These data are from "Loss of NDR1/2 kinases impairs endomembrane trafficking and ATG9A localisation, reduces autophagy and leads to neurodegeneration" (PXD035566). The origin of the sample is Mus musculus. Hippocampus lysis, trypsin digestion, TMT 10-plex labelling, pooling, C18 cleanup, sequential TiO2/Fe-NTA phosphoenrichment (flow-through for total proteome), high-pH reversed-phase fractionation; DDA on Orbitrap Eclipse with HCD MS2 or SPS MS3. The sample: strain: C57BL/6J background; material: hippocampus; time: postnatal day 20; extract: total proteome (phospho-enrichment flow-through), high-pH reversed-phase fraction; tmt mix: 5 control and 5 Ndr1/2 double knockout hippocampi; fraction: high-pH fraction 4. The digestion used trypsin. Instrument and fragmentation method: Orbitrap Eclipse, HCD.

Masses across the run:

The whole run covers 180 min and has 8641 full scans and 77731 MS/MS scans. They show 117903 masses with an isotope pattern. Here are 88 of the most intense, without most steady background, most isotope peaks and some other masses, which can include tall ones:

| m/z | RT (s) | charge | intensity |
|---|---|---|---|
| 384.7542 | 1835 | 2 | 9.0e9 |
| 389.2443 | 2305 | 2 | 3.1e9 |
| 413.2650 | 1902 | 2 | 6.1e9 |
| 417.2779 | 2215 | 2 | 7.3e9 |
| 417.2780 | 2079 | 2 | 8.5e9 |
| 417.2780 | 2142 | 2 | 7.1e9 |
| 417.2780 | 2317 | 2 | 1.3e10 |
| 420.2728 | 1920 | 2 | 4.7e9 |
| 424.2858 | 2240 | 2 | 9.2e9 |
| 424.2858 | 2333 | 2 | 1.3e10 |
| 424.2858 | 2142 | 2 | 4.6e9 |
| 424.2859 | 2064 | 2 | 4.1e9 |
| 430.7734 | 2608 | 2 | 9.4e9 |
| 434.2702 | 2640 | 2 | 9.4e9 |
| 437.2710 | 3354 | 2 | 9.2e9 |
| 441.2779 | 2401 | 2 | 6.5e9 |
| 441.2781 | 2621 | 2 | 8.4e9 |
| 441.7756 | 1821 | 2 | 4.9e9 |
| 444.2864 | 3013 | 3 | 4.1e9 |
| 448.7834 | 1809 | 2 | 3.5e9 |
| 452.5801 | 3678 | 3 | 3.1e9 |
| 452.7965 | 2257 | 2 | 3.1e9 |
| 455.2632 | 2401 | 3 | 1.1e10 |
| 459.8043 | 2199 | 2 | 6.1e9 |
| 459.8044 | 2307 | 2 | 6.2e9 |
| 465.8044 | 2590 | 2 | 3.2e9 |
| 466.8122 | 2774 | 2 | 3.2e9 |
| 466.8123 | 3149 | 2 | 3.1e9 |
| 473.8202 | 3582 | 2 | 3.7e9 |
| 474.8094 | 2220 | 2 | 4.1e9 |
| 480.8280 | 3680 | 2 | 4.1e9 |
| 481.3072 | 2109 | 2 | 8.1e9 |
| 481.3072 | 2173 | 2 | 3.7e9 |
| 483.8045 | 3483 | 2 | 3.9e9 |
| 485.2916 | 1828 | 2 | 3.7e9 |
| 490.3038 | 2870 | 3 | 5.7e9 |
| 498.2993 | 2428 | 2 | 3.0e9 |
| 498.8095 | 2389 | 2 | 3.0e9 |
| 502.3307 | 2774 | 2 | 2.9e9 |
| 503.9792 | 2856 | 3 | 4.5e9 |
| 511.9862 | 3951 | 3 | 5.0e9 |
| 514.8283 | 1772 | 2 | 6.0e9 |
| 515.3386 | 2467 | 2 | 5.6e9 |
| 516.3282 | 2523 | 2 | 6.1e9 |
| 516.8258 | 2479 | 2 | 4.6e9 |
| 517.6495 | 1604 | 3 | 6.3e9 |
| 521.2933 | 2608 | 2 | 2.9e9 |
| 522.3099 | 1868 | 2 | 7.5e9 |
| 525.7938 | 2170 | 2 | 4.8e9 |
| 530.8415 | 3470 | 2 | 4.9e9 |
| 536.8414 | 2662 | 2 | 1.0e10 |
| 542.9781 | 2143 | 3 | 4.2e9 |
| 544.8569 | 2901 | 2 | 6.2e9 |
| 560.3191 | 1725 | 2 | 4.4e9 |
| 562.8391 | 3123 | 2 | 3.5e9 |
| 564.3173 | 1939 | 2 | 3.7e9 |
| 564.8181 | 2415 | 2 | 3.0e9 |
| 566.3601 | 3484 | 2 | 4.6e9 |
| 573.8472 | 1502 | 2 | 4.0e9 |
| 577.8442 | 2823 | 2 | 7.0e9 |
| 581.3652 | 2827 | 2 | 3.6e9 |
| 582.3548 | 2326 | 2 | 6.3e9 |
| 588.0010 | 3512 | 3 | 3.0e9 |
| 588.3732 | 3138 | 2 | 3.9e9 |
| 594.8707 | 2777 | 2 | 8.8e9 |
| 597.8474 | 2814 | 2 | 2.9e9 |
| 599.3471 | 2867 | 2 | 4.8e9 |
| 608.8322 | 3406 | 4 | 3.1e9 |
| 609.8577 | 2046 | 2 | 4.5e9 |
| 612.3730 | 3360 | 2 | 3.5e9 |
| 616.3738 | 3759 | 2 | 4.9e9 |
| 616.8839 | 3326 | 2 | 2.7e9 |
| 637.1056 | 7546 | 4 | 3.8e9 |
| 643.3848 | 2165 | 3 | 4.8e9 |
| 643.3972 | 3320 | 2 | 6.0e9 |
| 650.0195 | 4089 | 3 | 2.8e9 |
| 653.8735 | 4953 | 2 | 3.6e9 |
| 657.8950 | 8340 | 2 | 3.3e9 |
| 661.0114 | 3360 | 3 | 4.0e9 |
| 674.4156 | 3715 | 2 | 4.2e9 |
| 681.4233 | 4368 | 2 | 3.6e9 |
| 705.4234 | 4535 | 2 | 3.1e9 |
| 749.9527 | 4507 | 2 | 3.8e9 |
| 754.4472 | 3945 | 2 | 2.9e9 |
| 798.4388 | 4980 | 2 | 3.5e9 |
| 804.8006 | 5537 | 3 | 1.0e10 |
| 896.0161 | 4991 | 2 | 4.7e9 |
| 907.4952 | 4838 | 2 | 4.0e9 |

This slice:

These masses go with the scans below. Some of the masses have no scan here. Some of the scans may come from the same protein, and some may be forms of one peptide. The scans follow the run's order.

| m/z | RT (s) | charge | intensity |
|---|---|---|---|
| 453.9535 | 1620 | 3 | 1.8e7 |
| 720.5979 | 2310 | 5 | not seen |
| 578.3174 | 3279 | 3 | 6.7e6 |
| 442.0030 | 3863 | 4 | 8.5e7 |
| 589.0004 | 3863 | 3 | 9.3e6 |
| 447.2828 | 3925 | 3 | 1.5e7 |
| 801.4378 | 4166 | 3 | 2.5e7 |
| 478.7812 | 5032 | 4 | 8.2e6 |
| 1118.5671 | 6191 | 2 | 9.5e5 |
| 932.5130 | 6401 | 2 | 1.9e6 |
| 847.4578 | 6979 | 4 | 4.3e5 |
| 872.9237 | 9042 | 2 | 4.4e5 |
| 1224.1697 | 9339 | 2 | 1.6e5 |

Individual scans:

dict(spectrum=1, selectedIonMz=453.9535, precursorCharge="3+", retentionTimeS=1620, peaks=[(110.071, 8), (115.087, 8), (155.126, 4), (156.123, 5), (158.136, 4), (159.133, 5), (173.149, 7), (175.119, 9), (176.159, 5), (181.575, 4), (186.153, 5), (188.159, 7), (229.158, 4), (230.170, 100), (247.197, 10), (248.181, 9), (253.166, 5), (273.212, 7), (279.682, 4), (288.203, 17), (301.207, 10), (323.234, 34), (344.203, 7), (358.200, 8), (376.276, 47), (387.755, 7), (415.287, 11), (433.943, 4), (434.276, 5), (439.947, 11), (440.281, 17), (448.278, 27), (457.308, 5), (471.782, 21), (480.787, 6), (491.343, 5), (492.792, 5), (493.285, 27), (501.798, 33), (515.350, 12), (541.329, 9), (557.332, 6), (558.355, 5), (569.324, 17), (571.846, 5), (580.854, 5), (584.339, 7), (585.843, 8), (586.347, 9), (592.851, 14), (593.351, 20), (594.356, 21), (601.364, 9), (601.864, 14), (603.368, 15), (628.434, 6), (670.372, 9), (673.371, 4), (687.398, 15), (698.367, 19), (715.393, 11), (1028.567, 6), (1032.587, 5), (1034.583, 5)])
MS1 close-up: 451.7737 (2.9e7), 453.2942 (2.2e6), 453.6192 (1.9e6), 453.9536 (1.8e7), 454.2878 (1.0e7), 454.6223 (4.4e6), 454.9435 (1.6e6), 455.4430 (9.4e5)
Marked peaks: 376.28 is y1 +K[+229.1629]; 323.23 is y3(2+) +LR; 387.76 is y4(2+) +E; 301.21 is b1 +[+229.1629]-A; 457.31 is b2 +R; 229.16 is b2(2+); 586.35 is b3 +E; 715.39 is b4 +E; 358.20 is b4(2+); 492.79 is b6(2+) +LR; 515.35 is y2-17; 628.43 is y3-17; 440.28 is b2-17; 569.32 is b3-17; 698.37 is b4-17; 273.21 is a1; 558.36 is a3; 687.40 is a4; 448.28 is precursor-17(3+); 230.17 is whole tag
Sequences that fit:
1) [+229.1629]-AREELRK[+229.1629] - 0.99
Protein: a variant or close relative of Transcription elongation factor A protein-like 3 (Tceal3, Q8R0A5)

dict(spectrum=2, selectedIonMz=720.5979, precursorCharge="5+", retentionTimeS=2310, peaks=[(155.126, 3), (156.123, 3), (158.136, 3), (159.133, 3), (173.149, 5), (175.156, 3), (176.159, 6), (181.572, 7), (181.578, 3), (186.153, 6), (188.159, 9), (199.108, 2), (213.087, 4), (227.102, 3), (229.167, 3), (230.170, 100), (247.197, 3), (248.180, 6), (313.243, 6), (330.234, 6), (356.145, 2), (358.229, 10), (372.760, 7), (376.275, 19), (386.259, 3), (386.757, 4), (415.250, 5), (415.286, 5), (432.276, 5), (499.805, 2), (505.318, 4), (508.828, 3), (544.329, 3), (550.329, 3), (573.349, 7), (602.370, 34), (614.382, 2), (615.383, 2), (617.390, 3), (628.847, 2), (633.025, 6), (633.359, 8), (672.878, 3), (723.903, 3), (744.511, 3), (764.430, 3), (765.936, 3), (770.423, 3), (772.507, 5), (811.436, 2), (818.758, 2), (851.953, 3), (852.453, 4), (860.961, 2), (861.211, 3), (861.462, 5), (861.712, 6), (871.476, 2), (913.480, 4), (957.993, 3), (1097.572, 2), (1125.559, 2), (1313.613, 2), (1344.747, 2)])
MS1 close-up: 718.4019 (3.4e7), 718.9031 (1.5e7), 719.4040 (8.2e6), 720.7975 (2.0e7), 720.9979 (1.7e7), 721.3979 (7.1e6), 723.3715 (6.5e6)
Marked peaks: 376.28 is y1 +K[+229.1629]; 505.32 is y2 +E; 602.37 is y3 +P; 508.83 is y5(2+) +GK[+229.1629]; 573.35 is y6(2+) +E; 851.95 is y11(2+); 957.99 is y13(2+) +PD; 358.23 is b1 +[+229.1629]-Q; 415.25 is b2 +G; 772.51 is b3 +K[+229.1629]; 386.76 is b3(2+); 499.81 is b5(2+) +PE; 628.85 is b7(2+) +EE; 633.03 is b11(3+); 818.76 is b16(3+); 1097.57 is b14-17(2+); 330.23 is a1; 744.51 is a3; 356.15 is internal-PEE; 544.33 is internal-EGK[+229.1629]; 913.48 is internal-PEEEAK[+229.1629]; 230.17 is whole tag; 633.36 is b11(3+) iso1; 852.45 is y11(2+) iso1
Sequences that fit:
1) [+229.1629]-QGK[+229.1629]PEEEAK[+229.1629]PDEQGQDEGK[+229.1629]PEK[+229.1629] - 0.99
Protein: Transcription elongation factor A protein-like 3 (Tceal3, Q8R0A5)

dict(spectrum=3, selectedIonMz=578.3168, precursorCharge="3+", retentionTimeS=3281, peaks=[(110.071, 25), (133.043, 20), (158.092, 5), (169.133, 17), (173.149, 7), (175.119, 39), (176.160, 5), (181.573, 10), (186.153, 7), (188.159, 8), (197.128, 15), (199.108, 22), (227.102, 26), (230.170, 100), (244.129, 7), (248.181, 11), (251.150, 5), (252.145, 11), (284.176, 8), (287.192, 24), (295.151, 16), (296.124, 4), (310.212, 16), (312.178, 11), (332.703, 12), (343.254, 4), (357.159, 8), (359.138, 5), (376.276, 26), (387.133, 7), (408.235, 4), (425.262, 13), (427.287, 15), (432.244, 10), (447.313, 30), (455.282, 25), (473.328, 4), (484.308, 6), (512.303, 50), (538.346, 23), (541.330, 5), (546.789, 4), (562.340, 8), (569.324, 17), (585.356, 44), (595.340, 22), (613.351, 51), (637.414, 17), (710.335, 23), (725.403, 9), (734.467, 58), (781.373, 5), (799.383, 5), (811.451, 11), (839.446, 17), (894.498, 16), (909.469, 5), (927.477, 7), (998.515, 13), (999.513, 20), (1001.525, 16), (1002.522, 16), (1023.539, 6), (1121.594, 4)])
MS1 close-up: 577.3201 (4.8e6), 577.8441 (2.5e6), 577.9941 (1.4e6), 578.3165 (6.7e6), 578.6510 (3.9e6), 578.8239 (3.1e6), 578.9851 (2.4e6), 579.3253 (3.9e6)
Marked peaks: 175.12 is y1 +R; 312.18 is y2 +H; 425.26 is y3 +I; 538.35 is y4 +L; 637.41 is y5 +V; 734.47 is y6 +P; 894.50 is y7 +C[+57.0215]; 1023.54 is y8 +E; 287.19 is b1 +[+229.1629]-G; 455.28 is b3 +PA; 512.30 is b4 +G; 613.35 is b5 +T; 839.45 is b7 +PE; 158.09 is y1-17; 295.15 is y2-17; 408.24 is y3-17; 595.34 is b5-18; 427.29 is a3; 484.31 is a4; 585.36 is a5; 811.45 is a7; 169.13 is internal-PV-28; 197.13 is internal-PV; 199.11 is internal-TP; 227.10 is internal-PE; 251.15 is internal-IH; 310.21 is internal-PVL; 357.16 is internal-C[+57.0215]PV; 387.13 is internal-PEC[+57.0215]; 110.07 is immonium H; 133.04 is immonium C(cam); 230.17 is whole tag
Sequences that fit:
1) [+229.1629]-GPAGTPEC[+57.0215]PVLIHR - 0.99
Protein: Threonine--tRNA ligase, mitochondrial (Tars2, Q3UQ84)

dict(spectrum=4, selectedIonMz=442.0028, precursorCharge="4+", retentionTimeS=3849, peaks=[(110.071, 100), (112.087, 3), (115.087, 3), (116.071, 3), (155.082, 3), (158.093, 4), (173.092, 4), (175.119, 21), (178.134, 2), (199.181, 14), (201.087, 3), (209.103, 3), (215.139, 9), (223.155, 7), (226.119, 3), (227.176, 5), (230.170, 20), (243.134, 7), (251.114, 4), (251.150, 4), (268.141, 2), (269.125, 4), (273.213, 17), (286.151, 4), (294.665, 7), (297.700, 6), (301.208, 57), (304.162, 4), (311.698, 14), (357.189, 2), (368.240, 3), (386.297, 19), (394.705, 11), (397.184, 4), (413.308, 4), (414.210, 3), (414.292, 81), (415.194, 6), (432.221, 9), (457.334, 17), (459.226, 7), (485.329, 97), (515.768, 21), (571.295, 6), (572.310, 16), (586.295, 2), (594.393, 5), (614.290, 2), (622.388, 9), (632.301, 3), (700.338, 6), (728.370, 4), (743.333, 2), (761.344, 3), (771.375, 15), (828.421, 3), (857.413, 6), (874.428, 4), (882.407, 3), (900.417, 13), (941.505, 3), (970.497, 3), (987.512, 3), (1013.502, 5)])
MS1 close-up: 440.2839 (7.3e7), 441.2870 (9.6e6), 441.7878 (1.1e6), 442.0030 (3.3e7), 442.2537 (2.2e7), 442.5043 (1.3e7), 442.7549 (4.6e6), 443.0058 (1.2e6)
Marked peaks: 175.12 is y1 +R; 304.16 is y2 +E; 432.22 is y3 +Q; 294.67 is y4(2+) +R; 394.71 is y6(2+) +AE; 459.23 is y7(2+) +E; 515.77 is y8(2+) +L; 572.31 is y9(2+) +L; 301.21 is b1 +[+229.1629]-A; 414.29 is b2 +L; 485.33 is b3 +A; 622.39 is b4 +H; 311.70 is b4(2+); 368.24 is b5(2+) +L; 158.09 is y1-17; 286.15 is y2-18; 414.21 is y3-18; 415.19 is y3-17; 571.30 is y4-17; 700.34 is y5-17; 771.38 is y6-17; 900.42 is y7-17; 1013.50 is y8-17; 273.21 is a1; 386.30 is a2; 457.33 is a3; 594.39 is a4; 173.09 is internal-EA-28; 199.18 is internal-LL-28; 201.09 is internal-EA; 209.10 is internal-AH; 215.14 is internal-LE-28; 223.16 is internal-HL-28; 227.18 is internal-LL; 243.13 is internal-LE; 251.15 is internal-HL; 357.19 is internal-AER; 110.07 is immonium H; 112.09 is immonium R-17; 230.17 is whole tag
Sequences that fit:
1) [+229.1629]-ALAHLLEAERQER - 0.99
Protein: ProSAAS (Pcsk1n, Q9QXV0)

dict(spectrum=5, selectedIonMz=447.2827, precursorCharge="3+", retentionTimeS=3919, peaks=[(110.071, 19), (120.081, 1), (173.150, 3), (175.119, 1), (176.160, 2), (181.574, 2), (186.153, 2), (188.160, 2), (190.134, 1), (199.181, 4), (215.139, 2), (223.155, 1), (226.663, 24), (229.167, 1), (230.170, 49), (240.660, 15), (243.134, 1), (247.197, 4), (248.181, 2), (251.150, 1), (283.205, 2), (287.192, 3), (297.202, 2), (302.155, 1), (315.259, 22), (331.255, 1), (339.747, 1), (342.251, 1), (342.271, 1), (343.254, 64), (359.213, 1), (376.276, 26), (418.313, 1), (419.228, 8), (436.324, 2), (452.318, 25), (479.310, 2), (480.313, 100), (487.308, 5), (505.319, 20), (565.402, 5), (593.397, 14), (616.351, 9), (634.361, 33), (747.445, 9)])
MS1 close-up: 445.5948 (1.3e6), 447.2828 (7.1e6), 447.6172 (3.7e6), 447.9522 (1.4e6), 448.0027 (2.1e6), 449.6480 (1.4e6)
Marked peaks: 376.28 is y1 +K[+229.1629]; 505.32 is y2 +E; 634.36 is y3 +E; 747.45 is y4 +I; 343.25 is b1 +[+229.1629]-L; 480.31 is b2 +H; 240.66 is b2(2+); 593.40 is b3 +L; 297.20 is b3(2+); 487.31 is y2-18; 616.35 is y3-18; 315.26 is a1; 452.32 is a2; 565.40 is a3; 215.14 is internal-IE-28; 223.16 is internal-HL-28; 243.13 is internal-IE; 251.15 is internal-HL; 110.07 is immonium H; 230.17 is whole tag
Sequences that fit:
1) [+229.1629]-LHLIEEK[+229.1629] - 0.45
2) [+229.1629]-LHILEEK[+229.1629] - 0.45
3) [+229.1629]-IHILEEK[+229.1629] - 0.05
The I/L forms fit the peaks equally well.
Protein: Threonine--tRNA ligase, mitochondrial (Tars2, Q3UQ84) (or a close relative)

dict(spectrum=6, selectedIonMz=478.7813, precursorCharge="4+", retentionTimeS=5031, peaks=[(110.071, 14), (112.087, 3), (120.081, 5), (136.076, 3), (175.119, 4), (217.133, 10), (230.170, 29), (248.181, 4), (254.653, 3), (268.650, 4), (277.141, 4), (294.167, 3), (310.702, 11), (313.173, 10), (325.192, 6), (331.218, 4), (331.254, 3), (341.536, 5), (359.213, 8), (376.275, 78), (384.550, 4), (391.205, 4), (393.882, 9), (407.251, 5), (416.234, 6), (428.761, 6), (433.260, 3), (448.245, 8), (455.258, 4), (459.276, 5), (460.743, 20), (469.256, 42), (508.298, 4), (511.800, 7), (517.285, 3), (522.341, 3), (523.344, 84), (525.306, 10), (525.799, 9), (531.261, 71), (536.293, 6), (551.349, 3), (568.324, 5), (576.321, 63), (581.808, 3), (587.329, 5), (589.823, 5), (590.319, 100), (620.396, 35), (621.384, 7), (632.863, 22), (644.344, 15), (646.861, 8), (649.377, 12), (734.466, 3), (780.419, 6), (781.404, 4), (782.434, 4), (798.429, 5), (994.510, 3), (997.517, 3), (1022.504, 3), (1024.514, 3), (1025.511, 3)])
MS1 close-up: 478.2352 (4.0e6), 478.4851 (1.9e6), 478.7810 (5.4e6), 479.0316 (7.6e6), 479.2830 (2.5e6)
Marked peaks: 376.28 is y1 +K[+229.1629]; 523.34 is y2 +F; 620.40 is y3 +P; 310.70 is y3(2+); 359.21 is b1 +[+229.1629]-E; 416.23 is b2 +G; 531.26 is b3 +D; 644.34 is b4 +L; 781.40 is b5 +H; 391.21 is b5(2+); 469.26 is b6(2+) +R; 313.17 is b6(3+); 525.80 is b7(2+) +I; 590.32 is b8(2+) +E; 393.88 is b8(3+); 646.86 is b9(2+) +I; 460.74 is b6-17(2+); 517.29 is b7-17(2+); 581.81 is b8-17(2+); 331.22 is a1; 294.17 is internal-HR; 407.25 is internal-LHR; 536.29 is internal-HRIE; 110.07 is immonium H; 112.09 is immonium R-17; 120.08 is immonium F; 230.17 is whole tag
Sequences that fit:
1) [+229.1629]-EGDLHRIEIPFK[+229.1629] - 0.99
Protein: Histone-arginine methyltransferase CARM1 (Carm1, Q9WVG6)

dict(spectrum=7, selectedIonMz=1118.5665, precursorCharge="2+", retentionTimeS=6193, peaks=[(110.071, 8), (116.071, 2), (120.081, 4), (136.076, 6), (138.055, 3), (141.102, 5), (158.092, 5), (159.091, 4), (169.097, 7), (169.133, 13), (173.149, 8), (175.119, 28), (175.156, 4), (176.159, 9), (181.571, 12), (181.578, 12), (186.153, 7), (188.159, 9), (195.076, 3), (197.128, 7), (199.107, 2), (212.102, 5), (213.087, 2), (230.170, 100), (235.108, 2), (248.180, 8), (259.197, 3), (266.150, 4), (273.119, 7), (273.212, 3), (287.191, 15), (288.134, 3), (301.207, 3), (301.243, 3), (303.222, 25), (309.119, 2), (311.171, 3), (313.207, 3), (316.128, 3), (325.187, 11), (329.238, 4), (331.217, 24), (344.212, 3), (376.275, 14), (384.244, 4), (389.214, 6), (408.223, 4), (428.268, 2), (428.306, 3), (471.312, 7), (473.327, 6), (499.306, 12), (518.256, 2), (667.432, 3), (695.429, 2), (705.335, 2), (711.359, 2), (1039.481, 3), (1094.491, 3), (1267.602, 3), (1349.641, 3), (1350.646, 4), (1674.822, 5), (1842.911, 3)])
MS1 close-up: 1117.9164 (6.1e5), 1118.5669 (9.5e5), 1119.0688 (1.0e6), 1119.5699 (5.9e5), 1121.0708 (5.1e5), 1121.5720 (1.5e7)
Marked peaks: 175.12 is y1 +R; 389.21 is y3 +VD; 518.26 is y4 +E; 1039.48 is y8; 331.22 is b1 +[+229.1629]-T; 428.27 is b2 +P; 499.31 is b3 +A; 695.43 is b5 +PV; 158.09 is y1-17; 273.12 is y2-17; 1349.64 is y11-64; 303.22 is a1; 471.31 is a3; 667.43 is a5; 266.15 is internal-PAP; 325.19 is internal-PVQ; 136.08 is immonium Y; 159.09 is immonium W; 230.17 is whole tag; 1350.65 is y11-64 iso1
Sequences that fit:
1) [+229.1629]-TPAPVQM[+15.9949]NLYATWEVDR - 0.99
Protein: Phosphofurin acidic cluster sorting protein 1 (Pacs1, Q8K212)

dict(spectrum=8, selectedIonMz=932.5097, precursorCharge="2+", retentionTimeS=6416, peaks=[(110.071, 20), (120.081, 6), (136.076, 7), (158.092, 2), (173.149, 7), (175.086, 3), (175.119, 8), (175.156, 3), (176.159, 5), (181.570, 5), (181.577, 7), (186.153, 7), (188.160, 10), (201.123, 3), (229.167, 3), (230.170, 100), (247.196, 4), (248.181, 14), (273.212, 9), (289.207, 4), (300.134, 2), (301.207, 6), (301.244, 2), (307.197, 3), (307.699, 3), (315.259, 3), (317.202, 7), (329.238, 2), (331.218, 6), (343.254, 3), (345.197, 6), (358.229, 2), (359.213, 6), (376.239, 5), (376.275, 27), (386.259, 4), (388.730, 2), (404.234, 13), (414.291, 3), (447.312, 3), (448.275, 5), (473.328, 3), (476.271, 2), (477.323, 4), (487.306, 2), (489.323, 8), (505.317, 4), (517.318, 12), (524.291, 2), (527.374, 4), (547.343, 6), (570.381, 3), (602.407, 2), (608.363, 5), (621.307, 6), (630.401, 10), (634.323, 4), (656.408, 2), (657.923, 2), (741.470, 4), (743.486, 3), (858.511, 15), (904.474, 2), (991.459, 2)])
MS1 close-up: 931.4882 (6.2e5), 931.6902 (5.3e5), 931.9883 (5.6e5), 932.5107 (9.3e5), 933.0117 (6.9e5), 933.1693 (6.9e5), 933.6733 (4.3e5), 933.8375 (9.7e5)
Marked peaks: 376.28 is y1 +K[+229.1629]; 505.32 is y2 +E; 345.20 is b1 +[+229.1629]-D; 634.32 is b4 +TTS; 991.46 is b7 +PME; 487.31 is y2-18; 317.20 is a1; 230.17 is whole tag
Sequences that fit:
1) [+229.1629]-DTTSPMELAALEK[+229.1629] - 0.90
Protein: Phosphofurin acidic cluster sorting protein 1 (Pacs1, Q8K212)
Another precursor seems to contribute: [+229.1629]-SSILLDVK[+229.1629]PWDDETDM[+15.9949]TK[+229.1629]/3 at m/z 932.83, with 404.23 is b2; 477.32 is y2; 517.32 is b3; 630.40 is b4; 743.49 is b5; 858.51 is b6

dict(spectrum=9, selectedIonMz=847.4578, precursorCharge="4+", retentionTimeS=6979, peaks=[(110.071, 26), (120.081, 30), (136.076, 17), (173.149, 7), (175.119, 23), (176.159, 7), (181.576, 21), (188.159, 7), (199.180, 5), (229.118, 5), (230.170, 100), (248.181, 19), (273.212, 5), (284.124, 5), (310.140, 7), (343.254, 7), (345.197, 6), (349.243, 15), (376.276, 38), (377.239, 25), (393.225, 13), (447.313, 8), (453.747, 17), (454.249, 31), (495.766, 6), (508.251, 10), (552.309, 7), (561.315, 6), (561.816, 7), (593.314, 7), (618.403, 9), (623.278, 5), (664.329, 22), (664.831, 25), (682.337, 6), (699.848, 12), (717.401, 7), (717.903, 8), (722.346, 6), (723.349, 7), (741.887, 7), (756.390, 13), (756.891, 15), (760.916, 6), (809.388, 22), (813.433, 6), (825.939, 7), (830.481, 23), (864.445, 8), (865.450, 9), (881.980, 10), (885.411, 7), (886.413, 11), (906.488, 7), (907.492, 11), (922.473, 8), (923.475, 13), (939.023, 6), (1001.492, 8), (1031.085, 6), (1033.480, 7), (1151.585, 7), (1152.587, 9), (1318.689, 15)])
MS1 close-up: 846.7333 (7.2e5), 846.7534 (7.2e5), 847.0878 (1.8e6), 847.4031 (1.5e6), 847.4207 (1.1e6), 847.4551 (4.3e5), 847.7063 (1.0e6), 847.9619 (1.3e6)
Marked peaks: 376.28 is y1 +K[+229.1629]; 447.31 is y2 +A; 717.40 is y10(2+); 760.92 is y11(2+) +S; 881.98 is y13(2+) +LE; 343.25 is b1 +[+229.1629]-L; 664.33 is b9(2+); 699.85 is b10(2+) +A; 756.39 is b11(2+) +L; 1001.49 is b6-17; 120.08 is immonium F; 230.17 is whole tag; 664.83 is b9(2+) iso1; 717.90 is y10(2+) iso1; 756.89 is b11(2+) iso1
Sequences that fit:
1) [+229.1629]-LC[+57.0215]ERETPPDALILESPFTNIREEAK[+229.1629] - 0.90
Protein: Lysophosphatidylserine lipase ABHD12 (Abhd12, Q99LR1)
Another precursor seems to contribute: [+229.1629]-REYLDLTASNNFYVDDFAR/3 at m/z 846.75, with 175.12 is y1; 393.23 is y3; 508.25 is y4; 623.28 is y5; 722.35 is y6; 885.41 is y7; 906.49 is b5

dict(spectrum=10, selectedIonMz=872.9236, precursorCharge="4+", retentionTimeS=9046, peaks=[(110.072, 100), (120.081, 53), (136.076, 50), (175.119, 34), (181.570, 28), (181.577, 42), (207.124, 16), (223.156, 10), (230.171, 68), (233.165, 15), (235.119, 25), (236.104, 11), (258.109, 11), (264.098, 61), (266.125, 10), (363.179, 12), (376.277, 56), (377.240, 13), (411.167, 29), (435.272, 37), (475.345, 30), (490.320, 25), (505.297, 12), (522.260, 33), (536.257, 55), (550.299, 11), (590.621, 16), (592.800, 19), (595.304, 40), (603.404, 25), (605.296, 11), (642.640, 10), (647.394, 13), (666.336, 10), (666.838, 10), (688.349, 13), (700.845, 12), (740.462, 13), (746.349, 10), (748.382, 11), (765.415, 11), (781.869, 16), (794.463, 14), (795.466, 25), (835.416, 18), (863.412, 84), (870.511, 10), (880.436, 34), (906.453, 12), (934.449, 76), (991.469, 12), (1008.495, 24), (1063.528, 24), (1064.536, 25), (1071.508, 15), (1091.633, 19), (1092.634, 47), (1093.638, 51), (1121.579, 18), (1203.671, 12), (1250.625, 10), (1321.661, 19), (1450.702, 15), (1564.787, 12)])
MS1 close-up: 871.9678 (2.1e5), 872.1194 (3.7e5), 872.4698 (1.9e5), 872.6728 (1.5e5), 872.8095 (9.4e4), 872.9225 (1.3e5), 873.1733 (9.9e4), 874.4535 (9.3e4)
Marked peaks: 175.12 is y1 +R; 435.27 is y3 +FL; 550.30 is y4 +D; 880.44 is y7 +GC[+57.0215]L; 1008.50 is y8 +Q; 1121.58 is y9 +I; 1250.63 is y10 +E; 1321.66 is y11 +A; 1450.70 is y12 +E; 377.24 is b1 +[+229.1629]-F; 505.30 is b2 +Q; 748.38 is b4 +QD; 863.41 is b5 +D; 934.45 is b6 +A; 1071.51 is b7 +H; 536.26 is b7(2+); 592.80 is b8(2+) +I; 666.34 is b9(2+) +F; 746.35 is b10(2+) +C[+57.0215]; 781.87 is b11(2+) +A; 991.47 is y8-17; 835.42 is a5; 906.45 is a6; 207.12 is internal-PH-28; 235.12 is internal-PH; 266.13 is internal-HQ; 363.18 is internal-PHQ; 110.07 is immonium H; 120.08 is immonium F; 230.17 is whole tag; 666.84 is b9(2+) iso1
Sequences that fit:
1) [+229.1629]-FQQDDAHIFC[+57.0215]APHQLEAEIQGC[+57.0215]LDFLR with an M+1 precursor - 0.99
Protein: Threonine--tRNA ligase, mitochondrial (Tars2, Q3UQ84)

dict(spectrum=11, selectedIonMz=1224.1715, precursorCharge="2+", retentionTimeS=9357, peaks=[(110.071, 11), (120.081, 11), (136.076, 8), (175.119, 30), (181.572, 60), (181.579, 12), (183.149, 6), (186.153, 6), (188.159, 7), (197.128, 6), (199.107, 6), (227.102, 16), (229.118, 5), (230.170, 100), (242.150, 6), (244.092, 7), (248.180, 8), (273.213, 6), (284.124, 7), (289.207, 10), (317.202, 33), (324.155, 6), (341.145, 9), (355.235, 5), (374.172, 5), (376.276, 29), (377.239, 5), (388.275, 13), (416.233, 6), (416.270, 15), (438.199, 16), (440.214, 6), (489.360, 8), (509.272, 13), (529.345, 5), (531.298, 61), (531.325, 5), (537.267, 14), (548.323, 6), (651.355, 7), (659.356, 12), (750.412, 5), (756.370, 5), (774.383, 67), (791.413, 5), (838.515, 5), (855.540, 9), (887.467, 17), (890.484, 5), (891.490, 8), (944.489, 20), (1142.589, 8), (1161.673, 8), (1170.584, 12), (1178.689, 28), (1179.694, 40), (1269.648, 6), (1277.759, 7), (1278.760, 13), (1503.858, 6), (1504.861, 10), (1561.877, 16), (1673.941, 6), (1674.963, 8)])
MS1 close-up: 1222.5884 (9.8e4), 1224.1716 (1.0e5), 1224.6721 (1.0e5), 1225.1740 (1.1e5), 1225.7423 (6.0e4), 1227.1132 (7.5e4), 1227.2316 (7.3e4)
Marked peaks: 175.12 is y1 +R; 529.35 is y5; 855.54 is y8 +NVL; 1178.69 is y11 +PPE; 1277.76 is y12 +V; 1503.86 is y14 +PE; 317.20 is b1 +[+229.1629]-S; 416.27 is b2 +V; 531.30 is b3 +D; 659.36 is b4 +Q; 774.38 is b5 +D; 887.47 is b6 +L; 944.49 is b7 +G; 1170.58 is b9 +PE; 1269.65 is b10 +V; 838.52 is y8-17; 1161.67 is y11-17; 756.37 is b5-18; 289.21 is a1; 388.28 is a2; 1142.59 is a9; 197.13 is internal-VP; 199.11 is internal-PE-28; 227.10 is internal-PE; 229.12 is internal-DL; 242.15 is internal-LGA; 244.09 is internal-DQ; 284.12 is internal-GPE; 324.16 is internal-PPE; 341.15 is internal-PEN; 355.24 is internal-LGAL; 438.20 is internal-PPEN; 440.21 is internal-PENV; 537.27 is internal-PPENV; 230.17 is whole tag; 1504.86 is y14 iso1
Sequences that fit:
1) [+229.1629]-SVDQDLGPEVPPENVLGALLR - 0.99
Protein: ProSAAS (Pcsk1n, Q9QXV0)

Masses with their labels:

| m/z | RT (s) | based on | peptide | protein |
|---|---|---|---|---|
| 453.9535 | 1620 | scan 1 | [+229.1629]-AREELRK[+229.1629] | a variant or close relative of Tceal3 |
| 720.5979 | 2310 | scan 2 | [+229.1629]-QGK[+229.1629]PEEEAK[+229.1629]PDEQGQDEGK[+229.1629]PEK[+229.1629] | Tceal3 |
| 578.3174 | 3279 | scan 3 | [+229.1629]-GPAGTPEC[+57.0215]PVLIHR | Tars2 |
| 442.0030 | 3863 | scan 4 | [+229.1629]-ALAHLLEAERQER | Pcsk1n |
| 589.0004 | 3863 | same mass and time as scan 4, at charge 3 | [+229.1629]-ALAHLLEAERQER | Pcsk1n |
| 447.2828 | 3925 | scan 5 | [+229.1629]-LHLIEEK[+229.1629] (I or L uncertain) | Tars2 (or a close relative) |
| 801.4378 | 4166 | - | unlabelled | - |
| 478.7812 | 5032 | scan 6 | [+229.1629]-EGDLHRIEIPFK[+229.1629] | Carm1 |
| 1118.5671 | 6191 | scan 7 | [+229.1629]-TPAPVQM[+15.9949]NLYATWEVDR | Pacs1 |
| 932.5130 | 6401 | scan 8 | [+229.1629]-DTTSPMELAALEK[+229.1629] | Pacs1 |
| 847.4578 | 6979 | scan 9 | [+229.1629]-LC[+57.0215]ERETPPDALILESPFTNIREEAK[+229.1629] | Abhd12 |
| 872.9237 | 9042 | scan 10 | [+229.1629]-FQQDDAHIFC[+57.0215]APHQLEAEIQGC[+57.0215]LDFLR with an M+1 precursor | Tars2 |
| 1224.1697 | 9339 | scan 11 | [+229.1629]-SVDQDLGPEVPPENVLGALLR | Pcsk1n |

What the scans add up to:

- Scans 1 and 2: 2 peptides of Transcription elongation factor A protein-like 3 (Tceal3, Q8R0A5) or of its close relatives.
- Scans 3, 5 and 10: 3 peptides of Threonine--tRNA ligase, mitochondrial (Tars2, Q3UQ84). These scans cover residues 221-227, 459-485 and 578-591 of its 723 residues. 1 of the peptides could also come from a close relative.
- Scans 4 and 11: 2 peptides of ProSAAS (Pcsk1n, Q9QXV0). These scans cover residues 78-90 and 219-239 of its 258 residues.
- Scans 7 and 8: 2 peptides of Phosphofurin acidic cluster sorting protein 1 (Pacs1, Q8K212). These scans cover residues 93-109 and 425-437 of its 961 residues.